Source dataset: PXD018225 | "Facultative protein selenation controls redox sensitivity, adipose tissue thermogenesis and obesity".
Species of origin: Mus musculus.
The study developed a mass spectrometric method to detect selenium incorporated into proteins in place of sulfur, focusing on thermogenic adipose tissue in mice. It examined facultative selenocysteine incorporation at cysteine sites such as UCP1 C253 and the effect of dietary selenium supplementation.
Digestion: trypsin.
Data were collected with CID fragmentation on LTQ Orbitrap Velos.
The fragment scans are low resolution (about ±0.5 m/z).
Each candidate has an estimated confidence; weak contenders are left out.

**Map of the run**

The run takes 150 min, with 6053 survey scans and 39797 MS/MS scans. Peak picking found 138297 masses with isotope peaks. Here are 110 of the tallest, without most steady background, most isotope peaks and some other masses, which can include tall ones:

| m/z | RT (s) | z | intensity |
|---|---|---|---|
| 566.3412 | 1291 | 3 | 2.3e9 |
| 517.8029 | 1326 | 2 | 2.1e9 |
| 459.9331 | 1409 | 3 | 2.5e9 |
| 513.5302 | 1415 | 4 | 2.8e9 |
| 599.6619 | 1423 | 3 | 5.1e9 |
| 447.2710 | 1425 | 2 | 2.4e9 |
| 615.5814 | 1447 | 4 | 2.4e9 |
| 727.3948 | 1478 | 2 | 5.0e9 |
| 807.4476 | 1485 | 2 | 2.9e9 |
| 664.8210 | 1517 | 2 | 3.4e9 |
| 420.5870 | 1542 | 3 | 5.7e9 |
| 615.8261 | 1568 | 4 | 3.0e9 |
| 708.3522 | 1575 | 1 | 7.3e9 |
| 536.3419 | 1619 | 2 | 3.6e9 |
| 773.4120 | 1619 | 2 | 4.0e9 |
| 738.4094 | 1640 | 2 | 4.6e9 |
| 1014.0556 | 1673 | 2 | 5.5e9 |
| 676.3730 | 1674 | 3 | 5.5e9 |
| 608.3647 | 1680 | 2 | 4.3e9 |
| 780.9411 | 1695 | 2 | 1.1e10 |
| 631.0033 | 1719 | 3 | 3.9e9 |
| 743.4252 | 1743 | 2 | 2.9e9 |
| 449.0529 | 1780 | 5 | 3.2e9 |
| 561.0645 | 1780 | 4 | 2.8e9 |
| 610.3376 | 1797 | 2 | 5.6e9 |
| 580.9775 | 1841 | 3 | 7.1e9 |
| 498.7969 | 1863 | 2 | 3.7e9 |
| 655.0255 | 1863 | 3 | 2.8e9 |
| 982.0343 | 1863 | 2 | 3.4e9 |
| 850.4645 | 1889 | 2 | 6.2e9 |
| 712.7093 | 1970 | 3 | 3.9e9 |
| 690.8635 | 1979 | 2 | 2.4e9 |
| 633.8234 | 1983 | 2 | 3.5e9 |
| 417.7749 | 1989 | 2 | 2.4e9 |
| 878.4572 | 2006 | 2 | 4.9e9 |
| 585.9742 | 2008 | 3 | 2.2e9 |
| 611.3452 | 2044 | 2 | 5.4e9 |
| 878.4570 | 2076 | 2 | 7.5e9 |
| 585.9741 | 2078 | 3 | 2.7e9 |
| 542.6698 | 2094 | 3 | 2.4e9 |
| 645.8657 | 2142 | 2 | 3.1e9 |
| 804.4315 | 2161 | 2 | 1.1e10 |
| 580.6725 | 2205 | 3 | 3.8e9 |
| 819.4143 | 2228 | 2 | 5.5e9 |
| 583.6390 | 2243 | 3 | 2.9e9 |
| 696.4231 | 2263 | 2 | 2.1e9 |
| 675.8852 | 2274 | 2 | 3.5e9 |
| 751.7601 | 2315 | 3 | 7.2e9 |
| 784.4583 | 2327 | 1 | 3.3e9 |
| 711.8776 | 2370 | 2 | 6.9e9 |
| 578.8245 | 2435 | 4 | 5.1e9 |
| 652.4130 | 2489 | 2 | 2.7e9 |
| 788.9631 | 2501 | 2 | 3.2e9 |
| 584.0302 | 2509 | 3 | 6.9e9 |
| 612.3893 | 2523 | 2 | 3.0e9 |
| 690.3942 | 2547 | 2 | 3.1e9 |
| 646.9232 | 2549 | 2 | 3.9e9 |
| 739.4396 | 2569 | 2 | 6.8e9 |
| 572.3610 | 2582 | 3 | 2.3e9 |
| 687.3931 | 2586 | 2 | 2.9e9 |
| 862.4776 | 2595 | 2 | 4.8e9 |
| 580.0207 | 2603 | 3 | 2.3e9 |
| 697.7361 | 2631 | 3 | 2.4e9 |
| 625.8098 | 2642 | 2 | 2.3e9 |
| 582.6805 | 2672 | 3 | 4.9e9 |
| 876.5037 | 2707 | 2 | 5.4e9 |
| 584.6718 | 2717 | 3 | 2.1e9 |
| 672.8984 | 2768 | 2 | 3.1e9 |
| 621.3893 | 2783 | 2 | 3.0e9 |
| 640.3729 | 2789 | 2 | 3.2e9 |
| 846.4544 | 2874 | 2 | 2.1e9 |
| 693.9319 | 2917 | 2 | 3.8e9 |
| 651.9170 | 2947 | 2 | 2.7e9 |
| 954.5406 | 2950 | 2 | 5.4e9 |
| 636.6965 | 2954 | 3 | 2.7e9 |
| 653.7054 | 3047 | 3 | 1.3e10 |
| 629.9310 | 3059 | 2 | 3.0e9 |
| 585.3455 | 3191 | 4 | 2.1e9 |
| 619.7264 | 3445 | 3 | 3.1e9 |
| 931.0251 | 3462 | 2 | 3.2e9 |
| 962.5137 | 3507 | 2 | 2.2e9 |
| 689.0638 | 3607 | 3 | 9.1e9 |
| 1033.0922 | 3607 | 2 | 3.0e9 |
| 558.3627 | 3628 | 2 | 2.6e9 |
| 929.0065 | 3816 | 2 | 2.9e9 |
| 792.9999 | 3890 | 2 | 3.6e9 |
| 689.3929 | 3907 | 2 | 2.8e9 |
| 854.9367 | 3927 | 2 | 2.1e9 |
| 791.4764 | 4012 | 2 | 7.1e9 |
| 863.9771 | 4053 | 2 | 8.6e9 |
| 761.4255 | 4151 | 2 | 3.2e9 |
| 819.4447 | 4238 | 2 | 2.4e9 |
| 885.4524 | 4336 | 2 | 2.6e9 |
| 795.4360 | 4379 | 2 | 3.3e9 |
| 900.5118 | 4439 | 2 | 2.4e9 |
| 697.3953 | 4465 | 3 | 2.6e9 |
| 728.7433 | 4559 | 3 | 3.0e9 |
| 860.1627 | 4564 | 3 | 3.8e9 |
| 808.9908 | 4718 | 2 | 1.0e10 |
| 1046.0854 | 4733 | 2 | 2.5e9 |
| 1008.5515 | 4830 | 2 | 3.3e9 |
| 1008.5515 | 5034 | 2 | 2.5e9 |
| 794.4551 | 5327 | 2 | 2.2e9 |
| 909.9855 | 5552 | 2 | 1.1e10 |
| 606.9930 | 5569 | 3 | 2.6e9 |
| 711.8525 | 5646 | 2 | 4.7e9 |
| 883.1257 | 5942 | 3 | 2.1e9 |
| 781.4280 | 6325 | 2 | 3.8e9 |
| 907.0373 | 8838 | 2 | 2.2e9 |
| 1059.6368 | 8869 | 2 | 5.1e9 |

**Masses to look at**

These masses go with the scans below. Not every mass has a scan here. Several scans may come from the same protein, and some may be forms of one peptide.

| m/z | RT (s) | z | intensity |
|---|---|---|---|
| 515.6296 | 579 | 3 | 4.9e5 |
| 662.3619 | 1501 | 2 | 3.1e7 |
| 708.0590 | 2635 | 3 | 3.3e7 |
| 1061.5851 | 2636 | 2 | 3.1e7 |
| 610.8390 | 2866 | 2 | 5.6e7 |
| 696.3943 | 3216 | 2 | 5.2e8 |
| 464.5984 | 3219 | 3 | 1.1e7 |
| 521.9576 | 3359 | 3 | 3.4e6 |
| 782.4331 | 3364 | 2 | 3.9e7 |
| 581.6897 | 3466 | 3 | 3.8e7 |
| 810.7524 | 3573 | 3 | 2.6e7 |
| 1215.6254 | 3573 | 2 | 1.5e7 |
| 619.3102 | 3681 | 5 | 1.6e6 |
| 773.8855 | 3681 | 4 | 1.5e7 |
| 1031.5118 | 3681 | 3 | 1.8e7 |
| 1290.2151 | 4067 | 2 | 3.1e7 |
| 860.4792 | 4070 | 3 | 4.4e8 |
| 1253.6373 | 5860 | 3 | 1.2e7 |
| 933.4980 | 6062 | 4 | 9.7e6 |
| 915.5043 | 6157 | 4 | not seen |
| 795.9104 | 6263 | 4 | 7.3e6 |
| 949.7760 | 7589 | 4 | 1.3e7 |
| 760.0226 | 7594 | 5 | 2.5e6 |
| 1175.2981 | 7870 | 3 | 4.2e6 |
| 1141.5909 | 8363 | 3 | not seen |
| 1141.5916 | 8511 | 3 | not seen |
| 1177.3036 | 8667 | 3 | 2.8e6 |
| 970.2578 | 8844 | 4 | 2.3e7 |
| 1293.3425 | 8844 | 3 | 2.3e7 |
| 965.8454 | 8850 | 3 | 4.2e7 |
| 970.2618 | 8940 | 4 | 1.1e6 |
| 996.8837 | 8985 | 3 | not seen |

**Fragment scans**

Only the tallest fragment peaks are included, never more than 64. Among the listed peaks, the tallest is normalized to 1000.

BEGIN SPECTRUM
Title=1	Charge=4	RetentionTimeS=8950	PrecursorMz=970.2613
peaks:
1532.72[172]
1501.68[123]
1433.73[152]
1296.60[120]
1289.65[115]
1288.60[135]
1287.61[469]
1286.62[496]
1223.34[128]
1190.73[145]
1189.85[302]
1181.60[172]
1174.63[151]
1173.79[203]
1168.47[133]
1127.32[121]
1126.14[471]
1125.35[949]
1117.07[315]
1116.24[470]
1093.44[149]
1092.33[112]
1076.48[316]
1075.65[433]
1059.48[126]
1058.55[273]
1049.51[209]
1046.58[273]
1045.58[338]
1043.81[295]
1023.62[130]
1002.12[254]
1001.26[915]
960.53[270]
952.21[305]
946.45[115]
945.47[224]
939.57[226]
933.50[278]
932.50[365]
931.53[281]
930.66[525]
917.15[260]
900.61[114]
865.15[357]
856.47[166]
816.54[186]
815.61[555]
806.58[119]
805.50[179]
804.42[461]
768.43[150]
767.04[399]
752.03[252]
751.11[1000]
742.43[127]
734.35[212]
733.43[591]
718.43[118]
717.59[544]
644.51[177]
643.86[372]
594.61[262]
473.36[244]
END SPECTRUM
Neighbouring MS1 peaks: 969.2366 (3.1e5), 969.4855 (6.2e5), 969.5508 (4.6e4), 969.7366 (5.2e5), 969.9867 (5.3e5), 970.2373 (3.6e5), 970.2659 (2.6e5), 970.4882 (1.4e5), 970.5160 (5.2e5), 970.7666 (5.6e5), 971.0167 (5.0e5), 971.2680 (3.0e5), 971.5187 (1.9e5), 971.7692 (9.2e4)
Ion assignments:
733.43	y(3)+
734.35	y(3)+ 13C
751.11	y(11)++
804.42	y(4)+
805.50	y(4)+ 13C
815.61	y(12)++
865.15	y(13)++
917.15	b(16)++
930.66	y(14)++
932.50	y(5)+
933.50	y(5)+ 13C
945.47	b(8)+
946.45	b(8)+ 13C
960.53	b(17)++
1001.26	b(18)-H2O++
1023.62	y(16)++
1045.58	y(6)+
1046.58	y(6)+ 13C
1058.55	b(9)+
1059.48	b(9)+ 13C
1075.65	b(19)++
1116.24	y(18)++
1125.35	b(20)++
1173.79	y(19)++
1189.85	b(21)++
1223.34	y(20)++
1286.62	b(11)+
1287.61	b(11)+ 13C
1296.60	y(21)++
1433.73	b(12)+
Best match: (tmt)-TGTAASNLIEVFVDGQSVMVEPGTTVLQAC(nem)EK(tmt), probability 99%
Source protein: NADH-ubiquinone oxidoreductase 75 kDa subunit, mitochondrial (Ndufs1, Q91VD9)

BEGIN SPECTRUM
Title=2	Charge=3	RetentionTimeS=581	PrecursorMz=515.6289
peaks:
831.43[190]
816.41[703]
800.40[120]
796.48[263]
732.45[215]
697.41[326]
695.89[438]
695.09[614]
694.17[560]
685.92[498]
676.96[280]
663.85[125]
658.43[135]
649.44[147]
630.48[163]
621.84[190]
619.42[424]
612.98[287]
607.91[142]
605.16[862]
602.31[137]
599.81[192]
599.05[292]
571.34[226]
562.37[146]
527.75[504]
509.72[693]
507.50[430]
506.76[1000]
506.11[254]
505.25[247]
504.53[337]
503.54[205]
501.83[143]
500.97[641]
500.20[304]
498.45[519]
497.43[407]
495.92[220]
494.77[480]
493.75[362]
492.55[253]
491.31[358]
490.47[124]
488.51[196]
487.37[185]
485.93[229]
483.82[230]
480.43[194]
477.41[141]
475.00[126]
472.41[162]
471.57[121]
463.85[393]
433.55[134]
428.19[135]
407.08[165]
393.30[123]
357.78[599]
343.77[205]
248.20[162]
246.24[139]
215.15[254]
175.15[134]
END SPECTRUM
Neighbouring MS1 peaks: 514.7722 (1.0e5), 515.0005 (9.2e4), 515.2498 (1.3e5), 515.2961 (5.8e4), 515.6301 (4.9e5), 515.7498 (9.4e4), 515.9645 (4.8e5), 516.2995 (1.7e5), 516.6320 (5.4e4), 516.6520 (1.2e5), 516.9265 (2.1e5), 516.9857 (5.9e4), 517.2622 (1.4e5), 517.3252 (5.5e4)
Ion assignments:
175.15	y(1)+
463.85	b(6)++
491.31	y(4)+
509.72	parent-H2O+++
527.75	b(7)++
571.34	b(8)++
619.42	y(5)+
621.84	b(9)++
685.92	b(10)++
732.45	y(6)+
831.43	y(7)+
Best match: (tmt)-QRAEVLQSTQR, probability 99%
Source protein: Protein PRRC2C (Prrc2c, Q3TLH4)

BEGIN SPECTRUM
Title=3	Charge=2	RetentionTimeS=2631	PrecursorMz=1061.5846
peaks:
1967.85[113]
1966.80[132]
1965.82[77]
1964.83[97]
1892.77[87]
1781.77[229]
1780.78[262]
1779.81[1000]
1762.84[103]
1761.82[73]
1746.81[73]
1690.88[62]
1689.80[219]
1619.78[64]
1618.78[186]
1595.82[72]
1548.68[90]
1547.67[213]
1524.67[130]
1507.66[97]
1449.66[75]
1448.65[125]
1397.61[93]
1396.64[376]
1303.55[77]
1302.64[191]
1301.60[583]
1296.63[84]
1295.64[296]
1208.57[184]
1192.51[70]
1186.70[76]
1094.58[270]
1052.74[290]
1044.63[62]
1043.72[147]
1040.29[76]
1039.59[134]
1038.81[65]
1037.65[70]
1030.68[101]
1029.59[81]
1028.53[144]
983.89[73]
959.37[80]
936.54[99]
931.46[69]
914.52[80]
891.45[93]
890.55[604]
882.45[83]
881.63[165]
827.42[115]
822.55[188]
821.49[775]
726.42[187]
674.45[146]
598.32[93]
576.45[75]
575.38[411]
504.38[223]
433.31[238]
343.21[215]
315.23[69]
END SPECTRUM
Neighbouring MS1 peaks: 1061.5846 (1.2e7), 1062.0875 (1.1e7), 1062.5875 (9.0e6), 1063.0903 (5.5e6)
Ion assignments:
315.23	a(1)+
343.21	b(1)+
433.31	y(2)+
504.38	y(3)+
575.38	y(4)+
576.45	y(4)+ 13C
598.32	b(4)+
674.45	y(5)+
726.42	b(5)+
821.49	y(6)+
822.55	y(6)+ 13C
827.42	b(6)+
881.63	y(16)-H2O++
890.55	y(16)++
914.52	b(7)+
936.54	y(7)+
1028.53	b(8)+
1029.59	b(8)+ 13C
1037.65	y(8)+
1052.74	parent-H2O++
1094.58	y(9)+
1186.70	b(10)+
1208.57	y(10)+
1295.64	y(11)+
1296.63	y(11)+ 13C
1301.60	b(11)+
1302.64	b(11)+ 13C
1396.64	y(12)+
1397.61	y(12)+ 13C
1448.65	b(12)+
1449.66	b(12)+ 13C
1507.66	y(13)-NH3+
1524.67	y(13)+
1547.67	b(13)+
1548.68	b(13)+ 13C
1595.82	y(14)+
1618.78	b(14)+
1619.78	b(14)+ 13C
1689.80	b(15)+
1690.88	b(15)+ 13C
1746.81	b(16)+
1761.82	y(16)-H2O+
1762.84	y(16)-NH3+
1779.81	y(16)+
1780.78	y(16)+ 13C
Best match: (tmt)-LPSAQTSNGTDFVAAGK(tmt), probability 99%
Source protein: Protein PRRC2C (Prrc2c, Q3TLH4)

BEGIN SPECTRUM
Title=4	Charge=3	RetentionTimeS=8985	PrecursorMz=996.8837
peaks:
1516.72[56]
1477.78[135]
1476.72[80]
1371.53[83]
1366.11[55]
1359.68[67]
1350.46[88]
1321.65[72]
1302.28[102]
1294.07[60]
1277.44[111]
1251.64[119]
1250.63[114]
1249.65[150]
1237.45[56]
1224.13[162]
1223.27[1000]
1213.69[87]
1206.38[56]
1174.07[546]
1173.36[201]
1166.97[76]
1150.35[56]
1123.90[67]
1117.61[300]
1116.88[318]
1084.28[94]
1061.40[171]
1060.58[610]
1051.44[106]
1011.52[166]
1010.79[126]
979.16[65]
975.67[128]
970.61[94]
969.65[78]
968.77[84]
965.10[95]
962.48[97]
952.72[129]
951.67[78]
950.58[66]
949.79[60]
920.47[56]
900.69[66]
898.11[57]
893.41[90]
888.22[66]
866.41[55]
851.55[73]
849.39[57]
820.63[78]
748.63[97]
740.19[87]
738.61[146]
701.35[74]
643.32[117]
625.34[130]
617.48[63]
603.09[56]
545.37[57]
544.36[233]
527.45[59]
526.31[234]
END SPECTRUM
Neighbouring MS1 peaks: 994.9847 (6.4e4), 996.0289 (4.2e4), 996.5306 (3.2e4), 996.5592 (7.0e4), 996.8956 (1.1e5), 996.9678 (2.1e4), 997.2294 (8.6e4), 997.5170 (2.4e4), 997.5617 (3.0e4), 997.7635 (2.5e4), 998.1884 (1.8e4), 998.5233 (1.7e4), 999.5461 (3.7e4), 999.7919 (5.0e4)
Ion assignments:
526.31	y(5)-H2O+
527.45	y(5)-H2O+ 13C
544.36	y(5)+
545.37	y(5)+ 13C
625.34	y(6)-H2O+
643.32	y(6)+
820.63	b(5)+
851.55	y(8)-H2O+
950.58	y(9)-H2O+
952.72	b(16)-H2O++
968.77	y(9)+ or y(19)-NH3++
1051.44	b(18)-H2O++
1060.58	b(18)++
1116.88	b(19)++
1174.07	b(20)++
1223.27	b(21)++
1251.64	b(22)++
1302.28	b(23)++
1321.65	b(10)+
1350.46	b(24)-H2O++
1477.78	b(12)+
Best match: (tmt)-SNYLLN(deam)TTIAGVEEADVVLLVGTNPR, probability 45% or (tmt)-SN(deam)YLLNTTIAGVEEADVVLLVGTNPR, probability 15% or (tmt)-SNYLLNTTIAGVEEADVVLLVGTNPR as its M+1 isotope, probability 10%
Source protein: NADH-ubiquinone oxidoreductase 75 kDa subunit, mitochondrial (Ndufs1, Q91VD9), if the peptide is right

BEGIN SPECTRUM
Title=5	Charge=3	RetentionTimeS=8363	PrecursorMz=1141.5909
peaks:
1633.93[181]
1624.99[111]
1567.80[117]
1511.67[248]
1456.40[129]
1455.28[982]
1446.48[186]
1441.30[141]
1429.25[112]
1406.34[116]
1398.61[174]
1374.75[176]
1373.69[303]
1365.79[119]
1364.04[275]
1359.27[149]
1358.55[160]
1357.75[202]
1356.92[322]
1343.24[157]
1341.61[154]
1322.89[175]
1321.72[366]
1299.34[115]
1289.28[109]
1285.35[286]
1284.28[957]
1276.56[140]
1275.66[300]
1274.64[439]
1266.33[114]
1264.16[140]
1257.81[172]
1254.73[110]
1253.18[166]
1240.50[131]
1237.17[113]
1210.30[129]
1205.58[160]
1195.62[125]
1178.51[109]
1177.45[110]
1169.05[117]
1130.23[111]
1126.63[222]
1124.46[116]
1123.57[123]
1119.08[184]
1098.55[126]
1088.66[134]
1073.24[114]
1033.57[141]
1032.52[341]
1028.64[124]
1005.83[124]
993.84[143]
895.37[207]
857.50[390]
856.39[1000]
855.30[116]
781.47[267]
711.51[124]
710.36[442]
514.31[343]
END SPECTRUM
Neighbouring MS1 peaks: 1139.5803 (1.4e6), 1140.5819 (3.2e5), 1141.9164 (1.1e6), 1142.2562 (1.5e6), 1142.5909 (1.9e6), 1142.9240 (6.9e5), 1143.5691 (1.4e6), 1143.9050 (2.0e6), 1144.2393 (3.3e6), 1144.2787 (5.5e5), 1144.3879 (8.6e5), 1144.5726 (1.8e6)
Ion assignments:
514.31	y(5)+
710.36	y(7)+
711.51	y(7)+ 13C
781.47	y(8)+
856.39	b(5)+
857.50	b(5)+ 13C
895.37	y(9)+
1032.52	y(10)+
1033.57	y(10)+ 13C
1098.55	y(20)++
1274.64	y(12)+
1275.66	y(12)+ 13C
1284.28	y(24)++
1321.72	b(21)++
1341.61	b(10)+ or y(25)++
1356.92	b(22)++
1373.69	y(13)+
1374.75	y(13)+ 13C
1398.61	b(11)+ or y(26)++
1455.28	b(24)++
1511.67	b(12)+
1567.80	b(26)++
1624.99	b(28)++
Best match: (tmt)-IC(nem)GLDPSSTLGIYFEVVNQHNAPVPQGGR, probability 99%
Source protein: Protein transport protein Sec23B (Sec23b, Q9D662)

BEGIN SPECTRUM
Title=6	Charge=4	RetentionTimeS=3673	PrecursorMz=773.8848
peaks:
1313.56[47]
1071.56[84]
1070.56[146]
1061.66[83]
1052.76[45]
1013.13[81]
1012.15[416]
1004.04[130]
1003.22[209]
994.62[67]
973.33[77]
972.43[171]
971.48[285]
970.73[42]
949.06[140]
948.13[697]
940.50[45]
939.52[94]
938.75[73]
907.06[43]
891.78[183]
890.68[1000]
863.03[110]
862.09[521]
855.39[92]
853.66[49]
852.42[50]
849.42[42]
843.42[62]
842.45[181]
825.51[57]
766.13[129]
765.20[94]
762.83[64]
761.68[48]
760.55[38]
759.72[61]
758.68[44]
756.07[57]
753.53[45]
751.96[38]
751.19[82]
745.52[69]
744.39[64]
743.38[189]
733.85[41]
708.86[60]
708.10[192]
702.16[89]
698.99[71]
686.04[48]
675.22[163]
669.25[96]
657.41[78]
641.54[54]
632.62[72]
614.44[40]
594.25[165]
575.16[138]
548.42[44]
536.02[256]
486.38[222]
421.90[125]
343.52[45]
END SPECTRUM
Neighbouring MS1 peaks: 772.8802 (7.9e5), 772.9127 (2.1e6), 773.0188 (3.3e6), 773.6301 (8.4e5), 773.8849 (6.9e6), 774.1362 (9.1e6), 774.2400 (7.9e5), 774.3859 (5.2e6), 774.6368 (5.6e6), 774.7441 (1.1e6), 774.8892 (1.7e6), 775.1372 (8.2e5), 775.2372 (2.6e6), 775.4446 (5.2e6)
Ion assignments:
421.90	b(6)++
486.38	b(7)++
536.02	b(8)++
548.42	y(7)++
575.16	y(13)+++
594.25	y(14)+++
614.44	b(4)+
641.54	y(9)++
675.22	y(16)+++
698.99	y(10)++
708.10	y(17)+++
743.38	b(5)+
744.39	b(5)+ 13C
751.19	y(18)+++
842.45	b(6)+
843.42	b(6)+ 13C
862.09	y(13)++
890.68	y(14)++
948.13	y(15)++
971.48	b(7)+
972.43	b(7)+ 13C
1012.15	y(16)++
1061.66	y(17)++
1070.56	b(8)+
1071.56	b(8)+ 13C
1313.56	b(10)+
Best match: (tmt)-ALAEEVEVQDGPNDDGEMFMRPGK(tmt), probability 99%
Source protein: Cytochrome c1, heme protein, mitochondrial (Cyc1, Q9D0M3)

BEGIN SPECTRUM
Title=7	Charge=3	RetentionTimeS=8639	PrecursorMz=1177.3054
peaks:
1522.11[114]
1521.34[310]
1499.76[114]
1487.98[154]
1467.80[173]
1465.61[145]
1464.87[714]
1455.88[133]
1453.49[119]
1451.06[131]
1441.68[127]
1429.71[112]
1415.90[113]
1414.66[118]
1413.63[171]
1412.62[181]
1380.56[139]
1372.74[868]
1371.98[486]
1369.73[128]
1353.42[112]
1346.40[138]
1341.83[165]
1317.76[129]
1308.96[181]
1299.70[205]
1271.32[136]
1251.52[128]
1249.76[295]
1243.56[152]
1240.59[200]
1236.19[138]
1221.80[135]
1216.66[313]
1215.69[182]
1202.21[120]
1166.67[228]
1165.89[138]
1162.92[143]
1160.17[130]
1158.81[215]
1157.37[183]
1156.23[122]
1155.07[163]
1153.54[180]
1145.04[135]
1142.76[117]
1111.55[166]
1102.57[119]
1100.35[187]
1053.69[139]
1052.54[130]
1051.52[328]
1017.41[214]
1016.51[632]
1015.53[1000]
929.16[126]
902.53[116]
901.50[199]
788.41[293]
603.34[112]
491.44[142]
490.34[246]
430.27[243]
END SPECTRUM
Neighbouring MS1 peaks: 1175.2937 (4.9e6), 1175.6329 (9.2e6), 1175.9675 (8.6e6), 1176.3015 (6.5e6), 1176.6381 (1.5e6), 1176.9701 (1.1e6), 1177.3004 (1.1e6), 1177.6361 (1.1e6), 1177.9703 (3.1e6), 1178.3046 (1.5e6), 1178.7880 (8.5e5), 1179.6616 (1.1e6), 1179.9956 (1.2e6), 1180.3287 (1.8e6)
Ion assignments:
430.27	b(2)+
490.34	y(2)+
603.34	y(3)+
788.41	y(5)+
901.50	y(6)+
902.53	y(6)+ 13C
929.16	b(17)++
1015.53	y(7)+
1016.51	y(7)+ 13C
1051.52	b(9)+
1052.54	b(9)+ 13C
1215.69	y(9)+
1240.59	y(21)++
1299.70	b(11)+
1371.98	b(25)++
1499.76	b(13)+
Best match: (tmt)-TVPPAVTGVTFLSGGQS(fo)EEEASINLNAINK(tmt), probability 25% or (tmt)-TVPPAVTGVTFLS(fo)GGQSEEEASINLNAINK(tmt), probability 5%
Source protein: Fructose-bisphosphate aldolase A (Aldoa, P05064), if the peptide is right

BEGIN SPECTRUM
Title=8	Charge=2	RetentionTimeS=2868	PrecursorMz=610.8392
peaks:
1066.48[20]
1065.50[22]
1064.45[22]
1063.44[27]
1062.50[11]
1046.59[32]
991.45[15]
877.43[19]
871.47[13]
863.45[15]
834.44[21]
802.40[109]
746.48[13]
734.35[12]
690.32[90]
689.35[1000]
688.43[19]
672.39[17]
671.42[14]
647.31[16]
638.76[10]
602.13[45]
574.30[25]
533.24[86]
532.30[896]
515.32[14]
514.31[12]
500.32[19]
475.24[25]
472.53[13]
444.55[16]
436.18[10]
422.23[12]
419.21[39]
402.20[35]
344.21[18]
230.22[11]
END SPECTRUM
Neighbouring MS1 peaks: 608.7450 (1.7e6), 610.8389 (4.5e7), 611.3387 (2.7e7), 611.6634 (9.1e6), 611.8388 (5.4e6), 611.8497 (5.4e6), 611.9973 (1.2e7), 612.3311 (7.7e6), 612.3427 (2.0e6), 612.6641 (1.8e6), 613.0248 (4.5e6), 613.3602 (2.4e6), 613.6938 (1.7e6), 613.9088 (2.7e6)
Ion assignments:
402.20	y(3)-NH3+
419.21	y(3)+
475.24	b(2)+
532.30	y(4)+
533.24	y(4)+ 13C
574.30	b(3)+
689.35	b(4)+
690.32	b(4)+ 13C
802.40	b(5)+
1046.59	b(7)+
Best match: (tmt)-NMVDIPFR, probability 99%
Source protein: Exonuclease 3'-5' domain-containing protein 2 (Exd2, Q8VEG4)

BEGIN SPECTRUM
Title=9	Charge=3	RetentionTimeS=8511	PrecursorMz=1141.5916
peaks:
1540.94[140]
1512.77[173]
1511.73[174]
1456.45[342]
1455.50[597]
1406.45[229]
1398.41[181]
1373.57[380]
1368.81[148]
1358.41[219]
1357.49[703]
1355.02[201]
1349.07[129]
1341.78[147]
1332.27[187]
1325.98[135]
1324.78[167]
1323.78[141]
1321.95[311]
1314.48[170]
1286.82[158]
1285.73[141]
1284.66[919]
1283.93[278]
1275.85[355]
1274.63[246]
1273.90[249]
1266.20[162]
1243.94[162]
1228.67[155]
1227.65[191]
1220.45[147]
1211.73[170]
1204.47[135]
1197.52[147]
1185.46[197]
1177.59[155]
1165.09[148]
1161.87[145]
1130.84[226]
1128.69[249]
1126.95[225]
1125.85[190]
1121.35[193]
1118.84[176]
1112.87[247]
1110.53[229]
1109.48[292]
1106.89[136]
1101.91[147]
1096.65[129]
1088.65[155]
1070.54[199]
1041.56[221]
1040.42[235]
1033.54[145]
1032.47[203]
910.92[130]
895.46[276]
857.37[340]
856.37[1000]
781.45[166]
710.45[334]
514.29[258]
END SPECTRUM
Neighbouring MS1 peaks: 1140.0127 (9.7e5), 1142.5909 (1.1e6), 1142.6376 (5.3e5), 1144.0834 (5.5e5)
Same precursor as scan 5, but 2 min later. Shared peaks include scan 5's b(24)++, y(5)+, y(7)+, y(8)+, y(9)+, y(10)+, y(12)+ and y(13)+.
Ion assignments:
514.29	y(5)+
710.45	y(7)+
781.45	y(8)+
856.37	b(5)+
857.37	b(5)+ 13C
895.46	y(9)+
1032.47	y(10)+
1033.54	y(10)+ 13C
1040.42	b(7)+
1109.48	b(8)-H2O+
1110.53	b(8)-H2O+ 13C
1274.63	y(12)+
1321.95	b(21)++
1341.78	b(10)+ or y(25)++
1357.49	b(22)++
1373.57	y(13)+
1398.41	y(26)++
1455.50	b(24)++
1511.73	b(12)+
1512.77	b(12)+ 13C
1540.94	y(28)++
Best match: (tmt)-IC(nem)GLDPSSTLGIYFEVVNQHNAPVPQGGR, probability 99%
Source protein: Protein transport protein Sec23B (Sec23b, Q9D662)

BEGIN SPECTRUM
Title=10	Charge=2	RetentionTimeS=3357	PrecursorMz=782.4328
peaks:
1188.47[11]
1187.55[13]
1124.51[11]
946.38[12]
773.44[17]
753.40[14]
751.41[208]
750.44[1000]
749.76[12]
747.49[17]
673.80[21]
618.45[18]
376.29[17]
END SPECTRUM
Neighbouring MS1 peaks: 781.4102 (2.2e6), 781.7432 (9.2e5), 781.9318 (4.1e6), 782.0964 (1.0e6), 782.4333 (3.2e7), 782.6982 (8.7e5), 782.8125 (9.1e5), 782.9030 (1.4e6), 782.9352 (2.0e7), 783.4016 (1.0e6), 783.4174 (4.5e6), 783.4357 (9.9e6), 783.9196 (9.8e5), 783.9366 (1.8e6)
Ion assignments:
376.29	y(1)+
618.45	y(3)+
946.38	b(5)+
Best match: (tmt)-M(ox)C(nem)LVEIEK(tmt), probability 90%
Source protein: NADH-ubiquinone oxidoreductase 75 kDa subunit, mitochondrial (Ndufs1, Q91VD9)

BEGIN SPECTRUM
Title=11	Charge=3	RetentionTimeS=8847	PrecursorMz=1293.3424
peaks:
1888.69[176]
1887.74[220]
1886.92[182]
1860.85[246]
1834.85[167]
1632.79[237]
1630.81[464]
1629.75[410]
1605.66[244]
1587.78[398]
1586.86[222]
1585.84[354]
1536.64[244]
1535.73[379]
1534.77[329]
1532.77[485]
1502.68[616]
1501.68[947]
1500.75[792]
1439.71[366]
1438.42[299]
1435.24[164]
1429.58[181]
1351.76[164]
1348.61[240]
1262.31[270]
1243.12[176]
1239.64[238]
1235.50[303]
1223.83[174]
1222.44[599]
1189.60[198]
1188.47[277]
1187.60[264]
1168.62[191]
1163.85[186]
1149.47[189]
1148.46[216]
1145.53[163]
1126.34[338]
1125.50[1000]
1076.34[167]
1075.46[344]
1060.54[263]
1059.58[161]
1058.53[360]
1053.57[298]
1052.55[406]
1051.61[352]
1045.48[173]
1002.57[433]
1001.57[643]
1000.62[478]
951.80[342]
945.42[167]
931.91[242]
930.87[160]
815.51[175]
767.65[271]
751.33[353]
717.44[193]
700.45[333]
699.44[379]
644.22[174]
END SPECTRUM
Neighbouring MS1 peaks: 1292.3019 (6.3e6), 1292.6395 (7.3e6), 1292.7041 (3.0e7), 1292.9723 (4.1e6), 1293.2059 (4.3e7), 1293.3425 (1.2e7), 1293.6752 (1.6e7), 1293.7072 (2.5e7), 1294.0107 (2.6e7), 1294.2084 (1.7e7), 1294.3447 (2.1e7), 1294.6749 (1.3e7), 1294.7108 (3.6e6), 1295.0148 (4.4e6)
Same neutral mass as scan 1, in a different charge state, but 2 min earlier. Recurring here: scan 1's b(8)+, b(9)+, b(19)++, b(20)++ and y(6)+.
Ion assignments:
945.42	b(8)+
1045.48	y(6)+
1058.53	b(9)+
1059.58	b(9)+ 13C
1075.46	b(19)++
1125.50	b(20)++
1187.60	b(10)+
1500.75	y(11)+
1532.77	b(13)+
1629.75	y(12)+
1630.81	b(14)-NH3+
Best match: (tmt)-TGTAASNLIEVFVDGQSVMVEPGTTVLQAC(nem)EK(tmt), probability 90%
Source protein: NADH-ubiquinone oxidoreductase 75 kDa subunit, mitochondrial (Ndufs1, Q91VD9)

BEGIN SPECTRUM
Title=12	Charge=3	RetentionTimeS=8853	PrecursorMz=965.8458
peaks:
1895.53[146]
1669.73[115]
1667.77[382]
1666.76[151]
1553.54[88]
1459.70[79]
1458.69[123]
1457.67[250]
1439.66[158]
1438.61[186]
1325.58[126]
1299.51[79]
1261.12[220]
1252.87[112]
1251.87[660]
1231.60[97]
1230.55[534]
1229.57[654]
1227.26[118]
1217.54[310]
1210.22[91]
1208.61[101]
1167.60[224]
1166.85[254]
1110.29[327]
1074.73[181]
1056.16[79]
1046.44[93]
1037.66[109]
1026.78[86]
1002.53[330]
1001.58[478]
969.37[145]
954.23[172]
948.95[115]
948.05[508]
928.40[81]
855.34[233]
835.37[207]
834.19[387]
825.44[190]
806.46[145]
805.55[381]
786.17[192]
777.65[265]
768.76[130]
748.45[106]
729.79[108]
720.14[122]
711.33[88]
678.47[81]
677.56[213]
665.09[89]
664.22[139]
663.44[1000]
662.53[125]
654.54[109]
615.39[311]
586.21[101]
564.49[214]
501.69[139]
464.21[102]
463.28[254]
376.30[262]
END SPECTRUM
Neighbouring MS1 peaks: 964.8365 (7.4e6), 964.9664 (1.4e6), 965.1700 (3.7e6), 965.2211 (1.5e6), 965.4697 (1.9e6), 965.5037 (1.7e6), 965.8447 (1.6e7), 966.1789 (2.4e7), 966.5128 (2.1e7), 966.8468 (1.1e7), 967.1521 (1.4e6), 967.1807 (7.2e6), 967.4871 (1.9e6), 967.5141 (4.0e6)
Ion assignments:
376.30	y(1)+
463.28	y(2)+
464.21	y(2)+ 13C
564.49	y(3)+
615.39	y(9)++
663.44	b(10)++
677.56	y(4)+
678.47	y(4)+ 13C
720.14	b(11)++
729.79	y(11)++
748.45	y(5)+
777.65	b(12)++ or y(12)-NH3++
786.17	y(12)++
805.55	y(6)+
806.46	y(6)+ 13C
834.19	b(13)++
855.34	b(5)+
948.05	b(14)++
1001.58	y(8)+
1002.53	y(8)+ 13C
1046.44	b(16)++
1074.73	b(17)++
1110.29	b(18)++
1166.85	b(19)++
1217.54	b(20)++
1229.57	y(9)+
1230.55	y(9)+ 13C
1251.87	b(21)-H2O++
1261.12	b(21)++
1325.58	b(10)+
1438.61	b(11)+
1439.66	b(11)+ 13C
1457.67	y(11)+
1458.69	y(11)+ 13C
1553.54	b(12)+
1666.76	b(13)+
1669.73	y(13)+
Best match: (tmt)-MFMSELSGNVIDIC(nem)PVGALTSK(tmt), probability 99%
Source protein: NADH-ubiquinone oxidoreductase 75 kDa subunit, mitochondrial (Ndufs1, Q91VD9)

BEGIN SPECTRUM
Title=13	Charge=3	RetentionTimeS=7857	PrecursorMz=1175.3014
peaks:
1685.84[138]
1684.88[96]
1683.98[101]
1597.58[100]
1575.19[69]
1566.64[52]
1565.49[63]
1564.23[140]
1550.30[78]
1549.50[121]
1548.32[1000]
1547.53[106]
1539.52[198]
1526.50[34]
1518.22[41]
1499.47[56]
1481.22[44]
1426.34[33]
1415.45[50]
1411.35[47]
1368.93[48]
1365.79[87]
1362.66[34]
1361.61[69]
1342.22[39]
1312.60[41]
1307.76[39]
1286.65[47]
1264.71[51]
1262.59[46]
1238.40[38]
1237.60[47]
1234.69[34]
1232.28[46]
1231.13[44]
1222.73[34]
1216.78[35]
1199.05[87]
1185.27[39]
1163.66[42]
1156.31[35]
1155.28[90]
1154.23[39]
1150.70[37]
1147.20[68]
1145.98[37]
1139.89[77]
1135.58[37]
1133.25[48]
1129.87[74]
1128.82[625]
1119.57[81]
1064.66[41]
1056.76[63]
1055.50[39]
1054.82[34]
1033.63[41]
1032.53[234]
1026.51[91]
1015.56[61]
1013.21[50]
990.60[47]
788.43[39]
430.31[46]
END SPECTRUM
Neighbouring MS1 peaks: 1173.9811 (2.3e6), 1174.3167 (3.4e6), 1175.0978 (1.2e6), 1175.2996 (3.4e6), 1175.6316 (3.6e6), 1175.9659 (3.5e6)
Ion assignments:
430.31	b(2)+
788.43	y(5)+
1013.21	y(17)++
1015.56	y(7)+
1056.76	y(18)++
1119.57	b(20)++
1128.82	y(8)+
1129.87	y(8)+ 13C
1155.28	b(21)++
1199.05	b(22)++
1365.79	y(24)++
1368.93	b(25)++
1415.45	y(25)++
1499.47	y(27)++
1547.53	y(28)++
1597.58	y(29)++
Best match: (tmt)-TVPPAVTGVTFLSGGQSEEEASINLNAINK(tmt), carrying a sodium ion in place of a proton (+21.982 Da) at an undetermined site, probability 40%
Source protein: Fructose-bisphosphate aldolase A (Aldoa, P05064), if the peptide is right

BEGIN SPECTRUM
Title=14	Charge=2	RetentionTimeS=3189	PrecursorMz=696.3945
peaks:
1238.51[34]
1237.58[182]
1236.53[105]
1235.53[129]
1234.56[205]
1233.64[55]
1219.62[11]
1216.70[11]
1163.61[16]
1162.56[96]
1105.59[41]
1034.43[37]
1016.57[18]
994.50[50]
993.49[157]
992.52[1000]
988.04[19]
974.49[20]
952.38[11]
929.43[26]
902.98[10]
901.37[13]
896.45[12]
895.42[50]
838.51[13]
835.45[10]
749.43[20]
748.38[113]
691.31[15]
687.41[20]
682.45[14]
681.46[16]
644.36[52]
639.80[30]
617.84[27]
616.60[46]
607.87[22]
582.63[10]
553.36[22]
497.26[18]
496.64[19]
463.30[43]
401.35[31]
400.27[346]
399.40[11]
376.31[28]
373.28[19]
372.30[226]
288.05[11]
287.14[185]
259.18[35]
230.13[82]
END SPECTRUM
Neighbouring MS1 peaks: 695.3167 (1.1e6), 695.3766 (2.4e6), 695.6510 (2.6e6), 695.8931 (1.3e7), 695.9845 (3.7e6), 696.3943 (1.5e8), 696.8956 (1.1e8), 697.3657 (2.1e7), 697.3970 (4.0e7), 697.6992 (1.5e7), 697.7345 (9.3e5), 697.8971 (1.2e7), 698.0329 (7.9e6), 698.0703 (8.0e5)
Ion assignments:
259.18	a(1)+
287.14	b(1)+
372.30	a(2)+
376.31	y(1)+
400.27	b(2)+
401.35	b(2)+ 13C
463.30	y(2)+
553.36	y(7)++
644.36	b(4)+
687.41	parent-H2O++
691.31	y(3)+
748.38	y(4)+
749.43	y(4)+ 13C
895.42	y(5)+
896.45	y(5)+ 13C
929.43	b(6)+
992.52	y(6)+
993.49	y(6)+ 13C
1105.59	y(7)+
Best match: (tmt)-GLPFGC(nem)SK(tmt), probability 99%
Source protein: Heterogeneous nuclear ribonucleoprotein H (Hnrnph1, O35737) (or a close relative)

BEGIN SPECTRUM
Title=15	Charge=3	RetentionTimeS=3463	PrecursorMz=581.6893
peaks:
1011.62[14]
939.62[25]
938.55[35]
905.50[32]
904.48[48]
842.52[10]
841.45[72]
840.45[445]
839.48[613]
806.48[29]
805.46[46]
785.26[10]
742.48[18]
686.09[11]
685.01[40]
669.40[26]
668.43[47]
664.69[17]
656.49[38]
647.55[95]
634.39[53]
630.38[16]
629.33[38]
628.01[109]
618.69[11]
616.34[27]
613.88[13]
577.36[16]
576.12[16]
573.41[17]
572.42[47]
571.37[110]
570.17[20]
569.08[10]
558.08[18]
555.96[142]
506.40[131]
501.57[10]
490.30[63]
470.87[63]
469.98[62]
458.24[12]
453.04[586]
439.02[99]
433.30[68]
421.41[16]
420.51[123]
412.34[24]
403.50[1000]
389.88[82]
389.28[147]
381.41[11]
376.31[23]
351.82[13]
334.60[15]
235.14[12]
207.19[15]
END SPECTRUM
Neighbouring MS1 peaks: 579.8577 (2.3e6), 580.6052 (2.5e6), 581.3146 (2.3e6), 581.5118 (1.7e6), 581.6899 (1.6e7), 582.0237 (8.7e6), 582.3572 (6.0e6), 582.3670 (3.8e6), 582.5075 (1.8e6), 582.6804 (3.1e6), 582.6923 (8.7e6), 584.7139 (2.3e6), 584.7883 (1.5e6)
Ion assignments:
403.50	b(5)++
420.51	y(7)++
453.04	b(6)++
469.98	y(8)++
571.37	b(3)+
572.42	b(3)+ 13C
629.33	y(5)+
630.38	y(5)+ 13C
668.43	b(4)+
669.40	b(4)+ 13C
742.48	y(6)+
805.46	b(5)+
806.48	b(5)+ 13C
839.48	y(7)+
904.48	b(6)+
905.50	b(6)+ 13C
938.55	y(8)+
939.62	y(8)+ 13C
Best match: (tmt)-EVLPHVPLNVIQR, probability 99%
Source protein: Lipid droplet-regulating VLDL assembly factor AUP1 (Aup1, P70295)

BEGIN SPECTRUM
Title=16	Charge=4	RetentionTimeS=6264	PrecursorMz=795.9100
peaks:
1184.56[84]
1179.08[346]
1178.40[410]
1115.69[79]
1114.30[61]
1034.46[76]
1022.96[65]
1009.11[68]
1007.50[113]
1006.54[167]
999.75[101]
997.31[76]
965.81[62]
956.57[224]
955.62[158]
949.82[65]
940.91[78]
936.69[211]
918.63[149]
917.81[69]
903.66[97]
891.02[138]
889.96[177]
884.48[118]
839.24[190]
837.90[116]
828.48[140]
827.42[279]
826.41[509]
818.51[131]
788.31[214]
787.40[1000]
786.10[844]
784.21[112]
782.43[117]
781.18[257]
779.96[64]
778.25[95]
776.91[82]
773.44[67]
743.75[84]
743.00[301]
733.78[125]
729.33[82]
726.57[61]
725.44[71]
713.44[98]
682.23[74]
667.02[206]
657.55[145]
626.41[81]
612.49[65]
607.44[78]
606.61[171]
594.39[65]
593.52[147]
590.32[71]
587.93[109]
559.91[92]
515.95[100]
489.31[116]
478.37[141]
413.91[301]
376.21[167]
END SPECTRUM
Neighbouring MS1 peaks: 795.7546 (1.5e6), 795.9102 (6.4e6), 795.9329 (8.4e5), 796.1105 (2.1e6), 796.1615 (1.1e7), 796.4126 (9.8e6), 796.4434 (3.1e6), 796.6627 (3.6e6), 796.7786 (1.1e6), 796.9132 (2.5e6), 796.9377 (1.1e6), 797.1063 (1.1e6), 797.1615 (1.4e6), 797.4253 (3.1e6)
Ion assignments:
413.91	y(8)++
478.37	y(9)++
729.33	y(7)+
826.41	y(8)+
827.42	y(8)+ 13C
837.90	b(13)++
955.62	y(9)+
1114.30	y(19)++
1115.69	b(8)+
Best match: (tmt)-ARHGGEDYVFSLLTGYC(nem)EPPTGVSLR as its M+2 isotope, probability 30%
Source protein: Cytochrome c1, heme protein, mitochondrial (Cyc1, Q9D0M3), if the peptide is right

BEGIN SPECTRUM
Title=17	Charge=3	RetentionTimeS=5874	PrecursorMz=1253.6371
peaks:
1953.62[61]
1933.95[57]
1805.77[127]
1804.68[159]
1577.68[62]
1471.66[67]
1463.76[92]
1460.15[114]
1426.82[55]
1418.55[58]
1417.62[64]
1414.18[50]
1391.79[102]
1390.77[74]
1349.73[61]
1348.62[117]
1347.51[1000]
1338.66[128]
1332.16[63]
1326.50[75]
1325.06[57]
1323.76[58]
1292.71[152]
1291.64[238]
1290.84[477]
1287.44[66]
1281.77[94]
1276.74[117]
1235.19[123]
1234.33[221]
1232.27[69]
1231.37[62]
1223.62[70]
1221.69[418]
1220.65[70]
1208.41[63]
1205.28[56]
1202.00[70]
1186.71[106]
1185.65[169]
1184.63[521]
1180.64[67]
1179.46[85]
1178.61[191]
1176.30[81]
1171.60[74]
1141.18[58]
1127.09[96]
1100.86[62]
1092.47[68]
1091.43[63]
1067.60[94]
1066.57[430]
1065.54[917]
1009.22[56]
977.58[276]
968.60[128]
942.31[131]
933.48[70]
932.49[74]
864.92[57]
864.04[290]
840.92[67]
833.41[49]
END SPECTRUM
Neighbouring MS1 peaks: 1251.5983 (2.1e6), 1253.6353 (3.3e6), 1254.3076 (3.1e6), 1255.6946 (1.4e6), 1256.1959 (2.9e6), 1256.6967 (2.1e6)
Ion assignments:
833.41	b(4)+
864.04	b(12)++
932.49	b(5)+
942.31	b(14)++
968.60	y(7)+ or b(15)-H2O++
977.58	b(15)++
1065.54	y(8)+
1066.57	y(8)+ 13C
1091.43	b(17)++
1127.09	b(18)++
1178.61	y(9)+
1179.46	y(9)+ 13C
1184.63	b(19)++
1223.62	b(7)+
1234.33	b(20)++
1281.77	b(21)-H2O++
1290.84	b(21)++
1332.16	y(24)++
1347.51	b(22)++
1390.77	y(11)+
1417.62	b(9)+
1418.55	b(9)+ 13C
1460.15	b(25)++
1804.68	y(15)+
1805.77	y(15)+ 13C
Best match: (tmt)-DC(nem)FIVYQGHHGDVGAPMADVILPGAAYTEK(tmt) as its M+1 isotope, probability 99%
Source protein: NADH-ubiquinone oxidoreductase 75 kDa subunit, mitochondrial (Ndufs1, Q91VD9)

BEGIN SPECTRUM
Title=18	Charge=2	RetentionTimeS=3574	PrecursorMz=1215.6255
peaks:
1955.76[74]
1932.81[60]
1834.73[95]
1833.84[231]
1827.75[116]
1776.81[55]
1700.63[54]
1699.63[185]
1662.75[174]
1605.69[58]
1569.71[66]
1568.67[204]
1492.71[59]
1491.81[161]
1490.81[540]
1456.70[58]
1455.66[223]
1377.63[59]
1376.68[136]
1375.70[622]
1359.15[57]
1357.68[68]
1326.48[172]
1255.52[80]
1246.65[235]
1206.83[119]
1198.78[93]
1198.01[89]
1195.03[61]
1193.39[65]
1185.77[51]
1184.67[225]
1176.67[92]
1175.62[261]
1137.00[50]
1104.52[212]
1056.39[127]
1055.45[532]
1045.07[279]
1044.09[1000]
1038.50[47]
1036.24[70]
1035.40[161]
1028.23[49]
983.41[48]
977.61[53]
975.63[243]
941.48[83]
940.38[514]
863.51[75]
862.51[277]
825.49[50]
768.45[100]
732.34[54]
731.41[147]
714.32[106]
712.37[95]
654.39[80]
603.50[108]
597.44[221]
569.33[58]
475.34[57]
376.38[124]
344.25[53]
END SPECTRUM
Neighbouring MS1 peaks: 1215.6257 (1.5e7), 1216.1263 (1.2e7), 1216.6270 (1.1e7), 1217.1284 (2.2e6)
Ion assignments:
344.25	b(1)+
376.38	y(1)+
475.34	y(2)+
569.33	a(4)+
597.44	b(4)+
603.50	y(3)+
654.39	b(5)+
714.32	y(4)-NH3+
731.41	y(4)+
732.34	y(4)+ 13C
768.45	b(6)+
825.49	b(7)+
862.51	y(5)+
863.51	y(5)+ 13C
940.38	b(8)+
941.48	b(8)+ 13C
975.63	y(6)+
1038.50	b(9)-NH3+
1044.09	y(18)++
1055.45	b(9)+
1056.39	b(9)+ 13C
1104.52	y(7)+
1175.62	y(8)+
1176.67	y(8)+ 13C
1206.83	parent-H2O++
1246.65	y(9)+
1255.52	b(11)+
1326.48	b(12)+
1357.68	y(10)-H2O+
1375.70	y(10)+
1376.68	y(10)+ 13C
1455.66	b(13)+
1456.70	b(13)+ 13C
1490.81	y(11)+
1491.81	y(11)+ 13C
1568.67	b(14)+
1569.71	b(14)+ 13C
1605.69	y(12)+
1662.75	y(13)+
1699.63	b(15)+
1700.63	b(15)+ 13C
1776.81	y(14)+
1827.75	b(16)+
1833.84	y(15)+
1834.73	y(15)+ 13C
1932.81	y(16)+
1955.76	b(17)+
Best match: (tmt)-NPGVGNGDDEAAELMQQVK(tmt), probability 99%
Source protein: Microtubule-associated protein RP/EB family member 1 (Mapre1, Q61166)

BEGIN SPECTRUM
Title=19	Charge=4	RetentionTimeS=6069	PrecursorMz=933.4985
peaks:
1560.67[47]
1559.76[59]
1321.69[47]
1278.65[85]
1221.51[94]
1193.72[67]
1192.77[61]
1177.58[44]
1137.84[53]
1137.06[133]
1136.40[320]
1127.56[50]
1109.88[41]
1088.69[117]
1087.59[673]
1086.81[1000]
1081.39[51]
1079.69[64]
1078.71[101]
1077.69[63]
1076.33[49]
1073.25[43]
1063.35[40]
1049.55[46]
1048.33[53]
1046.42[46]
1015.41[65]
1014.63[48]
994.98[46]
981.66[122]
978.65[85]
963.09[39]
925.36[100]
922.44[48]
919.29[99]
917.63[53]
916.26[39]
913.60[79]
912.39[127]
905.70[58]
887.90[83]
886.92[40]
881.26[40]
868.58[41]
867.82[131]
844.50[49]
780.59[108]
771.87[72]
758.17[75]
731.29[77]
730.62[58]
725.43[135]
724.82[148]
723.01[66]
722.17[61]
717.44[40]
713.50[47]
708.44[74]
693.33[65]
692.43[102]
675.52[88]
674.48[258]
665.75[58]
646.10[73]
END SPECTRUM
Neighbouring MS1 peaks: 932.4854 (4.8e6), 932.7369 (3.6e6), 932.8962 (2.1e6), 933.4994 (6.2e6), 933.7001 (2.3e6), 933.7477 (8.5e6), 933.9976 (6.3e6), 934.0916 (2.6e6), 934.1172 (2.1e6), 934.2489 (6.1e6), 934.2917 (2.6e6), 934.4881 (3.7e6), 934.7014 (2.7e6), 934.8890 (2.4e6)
Ion assignments:
674.48	b(9)++ or b(4)-H2O+
692.43	b(4)+
724.82	y(17)+++
780.59	b(11)++
867.82	y(13)++
981.66	y(15)++
1086.81	y(17)++
1136.40	y(18)++
1192.77	y(19)++
1221.51	y(20)++
1278.65	y(21)++
1559.76	b(11)+
1560.67	b(11)+ 13C
Best match: (tmt)-YAS(fo)IC(nem)QQNGIVPIVEPEILPDGDHDLK(tmt)R, probability 35%
Source protein: Fructose-bisphosphate aldolase A (Aldoa, P05064) (or a close relative), if the peptide is right

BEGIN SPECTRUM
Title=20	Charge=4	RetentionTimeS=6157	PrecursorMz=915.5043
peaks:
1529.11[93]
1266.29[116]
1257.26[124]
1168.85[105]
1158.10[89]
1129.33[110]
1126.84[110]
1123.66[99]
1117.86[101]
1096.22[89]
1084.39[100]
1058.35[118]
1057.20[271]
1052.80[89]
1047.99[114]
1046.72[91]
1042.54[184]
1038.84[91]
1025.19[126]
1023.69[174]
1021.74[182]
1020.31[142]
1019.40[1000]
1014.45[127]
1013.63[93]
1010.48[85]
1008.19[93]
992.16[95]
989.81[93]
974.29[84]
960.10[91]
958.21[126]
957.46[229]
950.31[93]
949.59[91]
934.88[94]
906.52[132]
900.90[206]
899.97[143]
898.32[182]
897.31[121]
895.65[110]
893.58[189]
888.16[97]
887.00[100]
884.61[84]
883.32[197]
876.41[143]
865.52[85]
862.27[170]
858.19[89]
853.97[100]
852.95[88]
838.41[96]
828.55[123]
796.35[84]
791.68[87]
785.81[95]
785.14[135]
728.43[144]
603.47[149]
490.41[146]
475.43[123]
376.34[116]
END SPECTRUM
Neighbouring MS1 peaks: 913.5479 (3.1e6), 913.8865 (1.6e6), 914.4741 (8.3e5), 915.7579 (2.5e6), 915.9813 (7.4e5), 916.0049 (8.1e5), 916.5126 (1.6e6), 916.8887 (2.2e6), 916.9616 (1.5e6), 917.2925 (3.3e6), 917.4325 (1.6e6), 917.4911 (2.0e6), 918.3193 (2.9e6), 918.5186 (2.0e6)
Ion assignments:
376.34	y(1)+
490.41	y(2)+
603.47	y(3)+
728.43	b(12)++
785.14	b(13)++
884.61	y(6)-NH3+
949.59	b(17)++
1019.40	b(28)+++
Best match: (tmt)-RTVPPAVTGVTFLSGGQSEEEASINLNAINK(tmt) as its M+1 isotope, probability 65% or (tmt)-RTVPPAVTGVTFLSGGQSEEEASIN(deam)LNAINK(tmt), probability 10% or (tmt)-RTVPPAVTGVTFLSGGQSEEEASINLN(deam)AINK(tmt), probability 5%
Source protein: Fructose-bisphosphate aldolase A (Aldoa, P05064), if the peptide is right

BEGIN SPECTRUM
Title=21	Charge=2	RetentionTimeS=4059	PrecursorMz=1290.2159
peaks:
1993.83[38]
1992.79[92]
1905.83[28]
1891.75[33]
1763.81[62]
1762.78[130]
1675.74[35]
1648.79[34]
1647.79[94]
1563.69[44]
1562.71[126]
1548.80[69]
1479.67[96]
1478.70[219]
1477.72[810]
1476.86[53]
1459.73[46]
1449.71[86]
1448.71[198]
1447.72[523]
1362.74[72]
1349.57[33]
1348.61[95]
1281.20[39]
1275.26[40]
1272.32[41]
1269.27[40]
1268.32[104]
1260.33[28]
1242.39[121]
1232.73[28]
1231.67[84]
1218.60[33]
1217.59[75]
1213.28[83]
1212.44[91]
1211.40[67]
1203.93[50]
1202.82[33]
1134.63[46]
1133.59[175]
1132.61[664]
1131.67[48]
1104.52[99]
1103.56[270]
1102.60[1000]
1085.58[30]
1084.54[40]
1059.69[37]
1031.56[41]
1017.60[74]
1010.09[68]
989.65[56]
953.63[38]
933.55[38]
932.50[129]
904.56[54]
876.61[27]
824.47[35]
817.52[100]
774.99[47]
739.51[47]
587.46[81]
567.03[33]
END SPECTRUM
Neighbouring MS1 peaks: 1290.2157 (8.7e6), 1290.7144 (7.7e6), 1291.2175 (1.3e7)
Ion assignments:
587.46	b(1)+
817.52	b(3)+
876.61	a(4)+
904.56	b(4)+
932.50	y(9)+
933.55	y(9)+ 13C
989.65	a(5)+
1017.60	b(5)+
1031.56	y(10)+
1084.54	y(11)-H2O+
1102.60	y(11)+
1103.56	y(11)+ 13C
1132.61	b(6)+
1133.59	b(6)+ 13C
1217.59	y(12)+
1218.60	y(12)+ 13C
1231.67	b(7)+
1232.73	b(7)+ 13C
1281.20	parent-H2O++
1348.61	y(13)+
1349.57	y(13)+ 13C
1362.74	b(8)+
1447.72	y(14)+
1448.71	y(14)+ 13C
1459.73	b(9)-H2O+
1477.72	b(9)+
1478.70	b(9)+ 13C
1548.80	b(10)+
1562.71	y(15)+
1563.69	y(15)+ 13C
1647.79	b(11)+
1648.79	b(11)+ 13C
1675.74	y(16)+
1762.78	y(17)+
1763.81	y(17)+ 13C
1891.75	y(18)+
1905.83	b(14)+
1992.79	y(19)+
1993.83	y(19)+ 13C
Best match: (tmt)-K(tmt)TESIDVMDAVGSNIVVSTR, probability 99%
Source protein: NADH-ubiquinone oxidoreductase 75 kDa subunit, mitochondrial (Ndufs1, Q91VD9)

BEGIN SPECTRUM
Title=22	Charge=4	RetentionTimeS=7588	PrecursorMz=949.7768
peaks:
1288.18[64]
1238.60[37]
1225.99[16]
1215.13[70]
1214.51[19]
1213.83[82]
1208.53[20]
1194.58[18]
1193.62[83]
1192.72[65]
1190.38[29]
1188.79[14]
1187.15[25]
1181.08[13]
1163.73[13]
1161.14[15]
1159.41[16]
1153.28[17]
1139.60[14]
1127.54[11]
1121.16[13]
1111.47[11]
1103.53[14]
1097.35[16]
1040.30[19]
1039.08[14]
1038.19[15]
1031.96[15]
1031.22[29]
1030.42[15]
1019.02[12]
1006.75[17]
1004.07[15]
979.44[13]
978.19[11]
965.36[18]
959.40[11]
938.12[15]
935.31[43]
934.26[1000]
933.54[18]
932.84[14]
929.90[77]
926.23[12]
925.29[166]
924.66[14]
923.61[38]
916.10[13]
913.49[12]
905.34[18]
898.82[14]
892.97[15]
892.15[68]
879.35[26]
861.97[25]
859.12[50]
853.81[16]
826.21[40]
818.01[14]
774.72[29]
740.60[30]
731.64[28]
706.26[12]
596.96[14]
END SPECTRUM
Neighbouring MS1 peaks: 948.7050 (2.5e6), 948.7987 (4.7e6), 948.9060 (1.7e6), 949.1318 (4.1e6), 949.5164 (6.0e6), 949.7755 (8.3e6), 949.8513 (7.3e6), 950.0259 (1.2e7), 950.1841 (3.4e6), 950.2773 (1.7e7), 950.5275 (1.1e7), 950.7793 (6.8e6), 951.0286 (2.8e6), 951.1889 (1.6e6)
Ion assignments:
740.60	y(11)++
774.72	y(16)+++
1192.72	y(8)+
1193.62	b(17)-H2O++
Best match: (tmt)-SM(ox)LEAQQEALEELK(tmt)LESAELYAEAIK(tmt)R, probability 99%
Source protein: Large ribosomal subunit protein mL40 (Mrpl40, Q9Z2Q5)

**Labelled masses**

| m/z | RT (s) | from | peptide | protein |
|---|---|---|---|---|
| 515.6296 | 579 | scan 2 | (tmt)-QRAEVLQSTQR | Prrc2c |
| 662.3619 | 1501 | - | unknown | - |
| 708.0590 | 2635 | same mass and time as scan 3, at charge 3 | (tmt)-LPSAQTSNGTDFVAAGK(tmt) | Prrc2c |
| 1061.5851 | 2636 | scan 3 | (tmt)-LPSAQTSNGTDFVAAGK(tmt) | Prrc2c |
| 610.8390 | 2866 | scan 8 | (tmt)-NMVDIPFR | Exd2 |
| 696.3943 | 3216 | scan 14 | (tmt)-GLPFGC(nem)SK(tmt) | Hnrnph1 (or a close relative) |
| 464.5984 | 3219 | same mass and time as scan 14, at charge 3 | (tmt)-GLPFGC(nem)SK(tmt) | Hnrnph1 (or a close relative) |
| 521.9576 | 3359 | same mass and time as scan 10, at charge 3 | (tmt)-M(ox)C(nem)LVEIEK(tmt) | Ndufs1 |
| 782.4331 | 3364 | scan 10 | (tmt)-M(ox)C(nem)LVEIEK(tmt) | Ndufs1 |
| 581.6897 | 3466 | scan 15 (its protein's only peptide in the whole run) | (tmt)-EVLPHVPLNVIQR | Aup1 (rests on one peptide) |
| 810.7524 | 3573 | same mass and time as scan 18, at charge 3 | (tmt)-NPGVGNGDDEAAELMQQVK(tmt) | Mapre1 |
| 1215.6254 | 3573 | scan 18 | (tmt)-NPGVGNGDDEAAELMQQVK(tmt) | Mapre1 |
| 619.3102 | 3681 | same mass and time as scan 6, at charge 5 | (tmt)-ALAEEVEVQDGPNDDGEMFMRPGK(tmt) | Cyc1 |
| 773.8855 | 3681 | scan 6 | (tmt)-ALAEEVEVQDGPNDDGEMFMRPGK(tmt) | Cyc1 |
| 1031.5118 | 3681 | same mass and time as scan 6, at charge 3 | (tmt)-ALAEEVEVQDGPNDDGEMFMRPGK(tmt) | Cyc1 |
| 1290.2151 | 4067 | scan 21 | (tmt)-K(tmt)TESIDVMDAVGSNIVVSTR | Ndufs1 |
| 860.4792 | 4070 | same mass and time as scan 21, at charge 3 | (tmt)-K(tmt)TESIDVMDAVGSNIVVSTR | Ndufs1 |
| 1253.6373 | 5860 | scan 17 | (tmt)-DC(nem)FIVYQGHHGDVGAPMADVILPGAAYTEK(tmt) as its M+1 isotope | Ndufs1 |
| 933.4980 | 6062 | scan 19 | (tmt)-YAS(fo)IC(nem)QQNGIVPIVEPEILPDGDHDLK(tmt)R (only a guess) | Aldoa (or a close relative), if the peptide is right |
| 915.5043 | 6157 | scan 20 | (tmt)-RTVPPAVTGVTFLSGGQSEEEASINLNAINK(tmt) as its M+1 isotope (uncertain) | Aldoa, if the peptide is right |
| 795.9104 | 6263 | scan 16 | (tmt)-ARHGGEDYVFSLLTGYC(nem)EPPTGVSLR as its M+2 isotope (only a guess) | Cyc1, if the peptide is right |
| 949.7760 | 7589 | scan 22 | (tmt)-SM(ox)LEAQQEALEELK(tmt)LESAELYAEAIK(tmt)R | Mrpl40 |
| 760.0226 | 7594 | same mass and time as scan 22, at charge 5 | (tmt)-SM(ox)LEAQQEALEELK(tmt)LESAELYAEAIK(tmt)R | Mrpl40 |
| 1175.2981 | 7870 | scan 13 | (tmt)-TVPPAVTGVTFLSGGQSEEEASINLNAINK(tmt) with a sodium ion in place of a proton (+21.982 Da); the site is not settled (only a guess) | Aldoa, if the peptide is right |
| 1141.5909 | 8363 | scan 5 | (tmt)-IC(nem)GLDPSSTLGIYFEVVNQHNAPVPQGGR | Sec23b |
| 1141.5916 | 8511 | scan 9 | (tmt)-IC(nem)GLDPSSTLGIYFEVVNQHNAPVPQGGR | Sec23b |
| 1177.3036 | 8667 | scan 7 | (tmt)-TVPPAVTGVTFLSGGQS(fo)EEEASINLNAINK(tmt) (only a guess) | Aldoa, if the peptide is right |
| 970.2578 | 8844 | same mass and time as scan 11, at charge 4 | (tmt)-TGTAASNLIEVFVDGQSVMVEPGTTVLQAC(nem)EK(tmt) | Ndufs1 |
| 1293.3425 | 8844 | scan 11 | (tmt)-TGTAASNLIEVFVDGQSVMVEPGTTVLQAC(nem)EK(tmt) | Ndufs1 |
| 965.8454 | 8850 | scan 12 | (tmt)-MFMSELSGNVIDIC(nem)PVGALTSK(tmt) | Ndufs1 |
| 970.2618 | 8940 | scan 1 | (tmt)-TGTAASNLIEVFVDGQSVMVEPGTTVLQAC(nem)EK(tmt) | Ndufs1 |
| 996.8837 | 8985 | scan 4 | (tmt)-SNYLLN(deam)TTIAGVEEADVVLLVGTNPR (only a guess) | Ndufs1, if the peptide is right |

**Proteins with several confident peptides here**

- Scans 1, 10, 11, 12, 17 and 21: 5 peptides of NADH-ubiquinone oxidoreductase 75 kDa subunit, mitochondrial (Ndufs1, Q91VD9). These scans cover residues 24-55, 77-84, 213-234, 247-266 and 563-592 of its 727 residues. Scan 4 may belong here too.
- Scans 2 and 3: 2 peptides of Protein PRRC2C (Prrc2c, Q3TLH4). These scans cover residues 1912-1928 and 2765-2775 of its 2846 residues.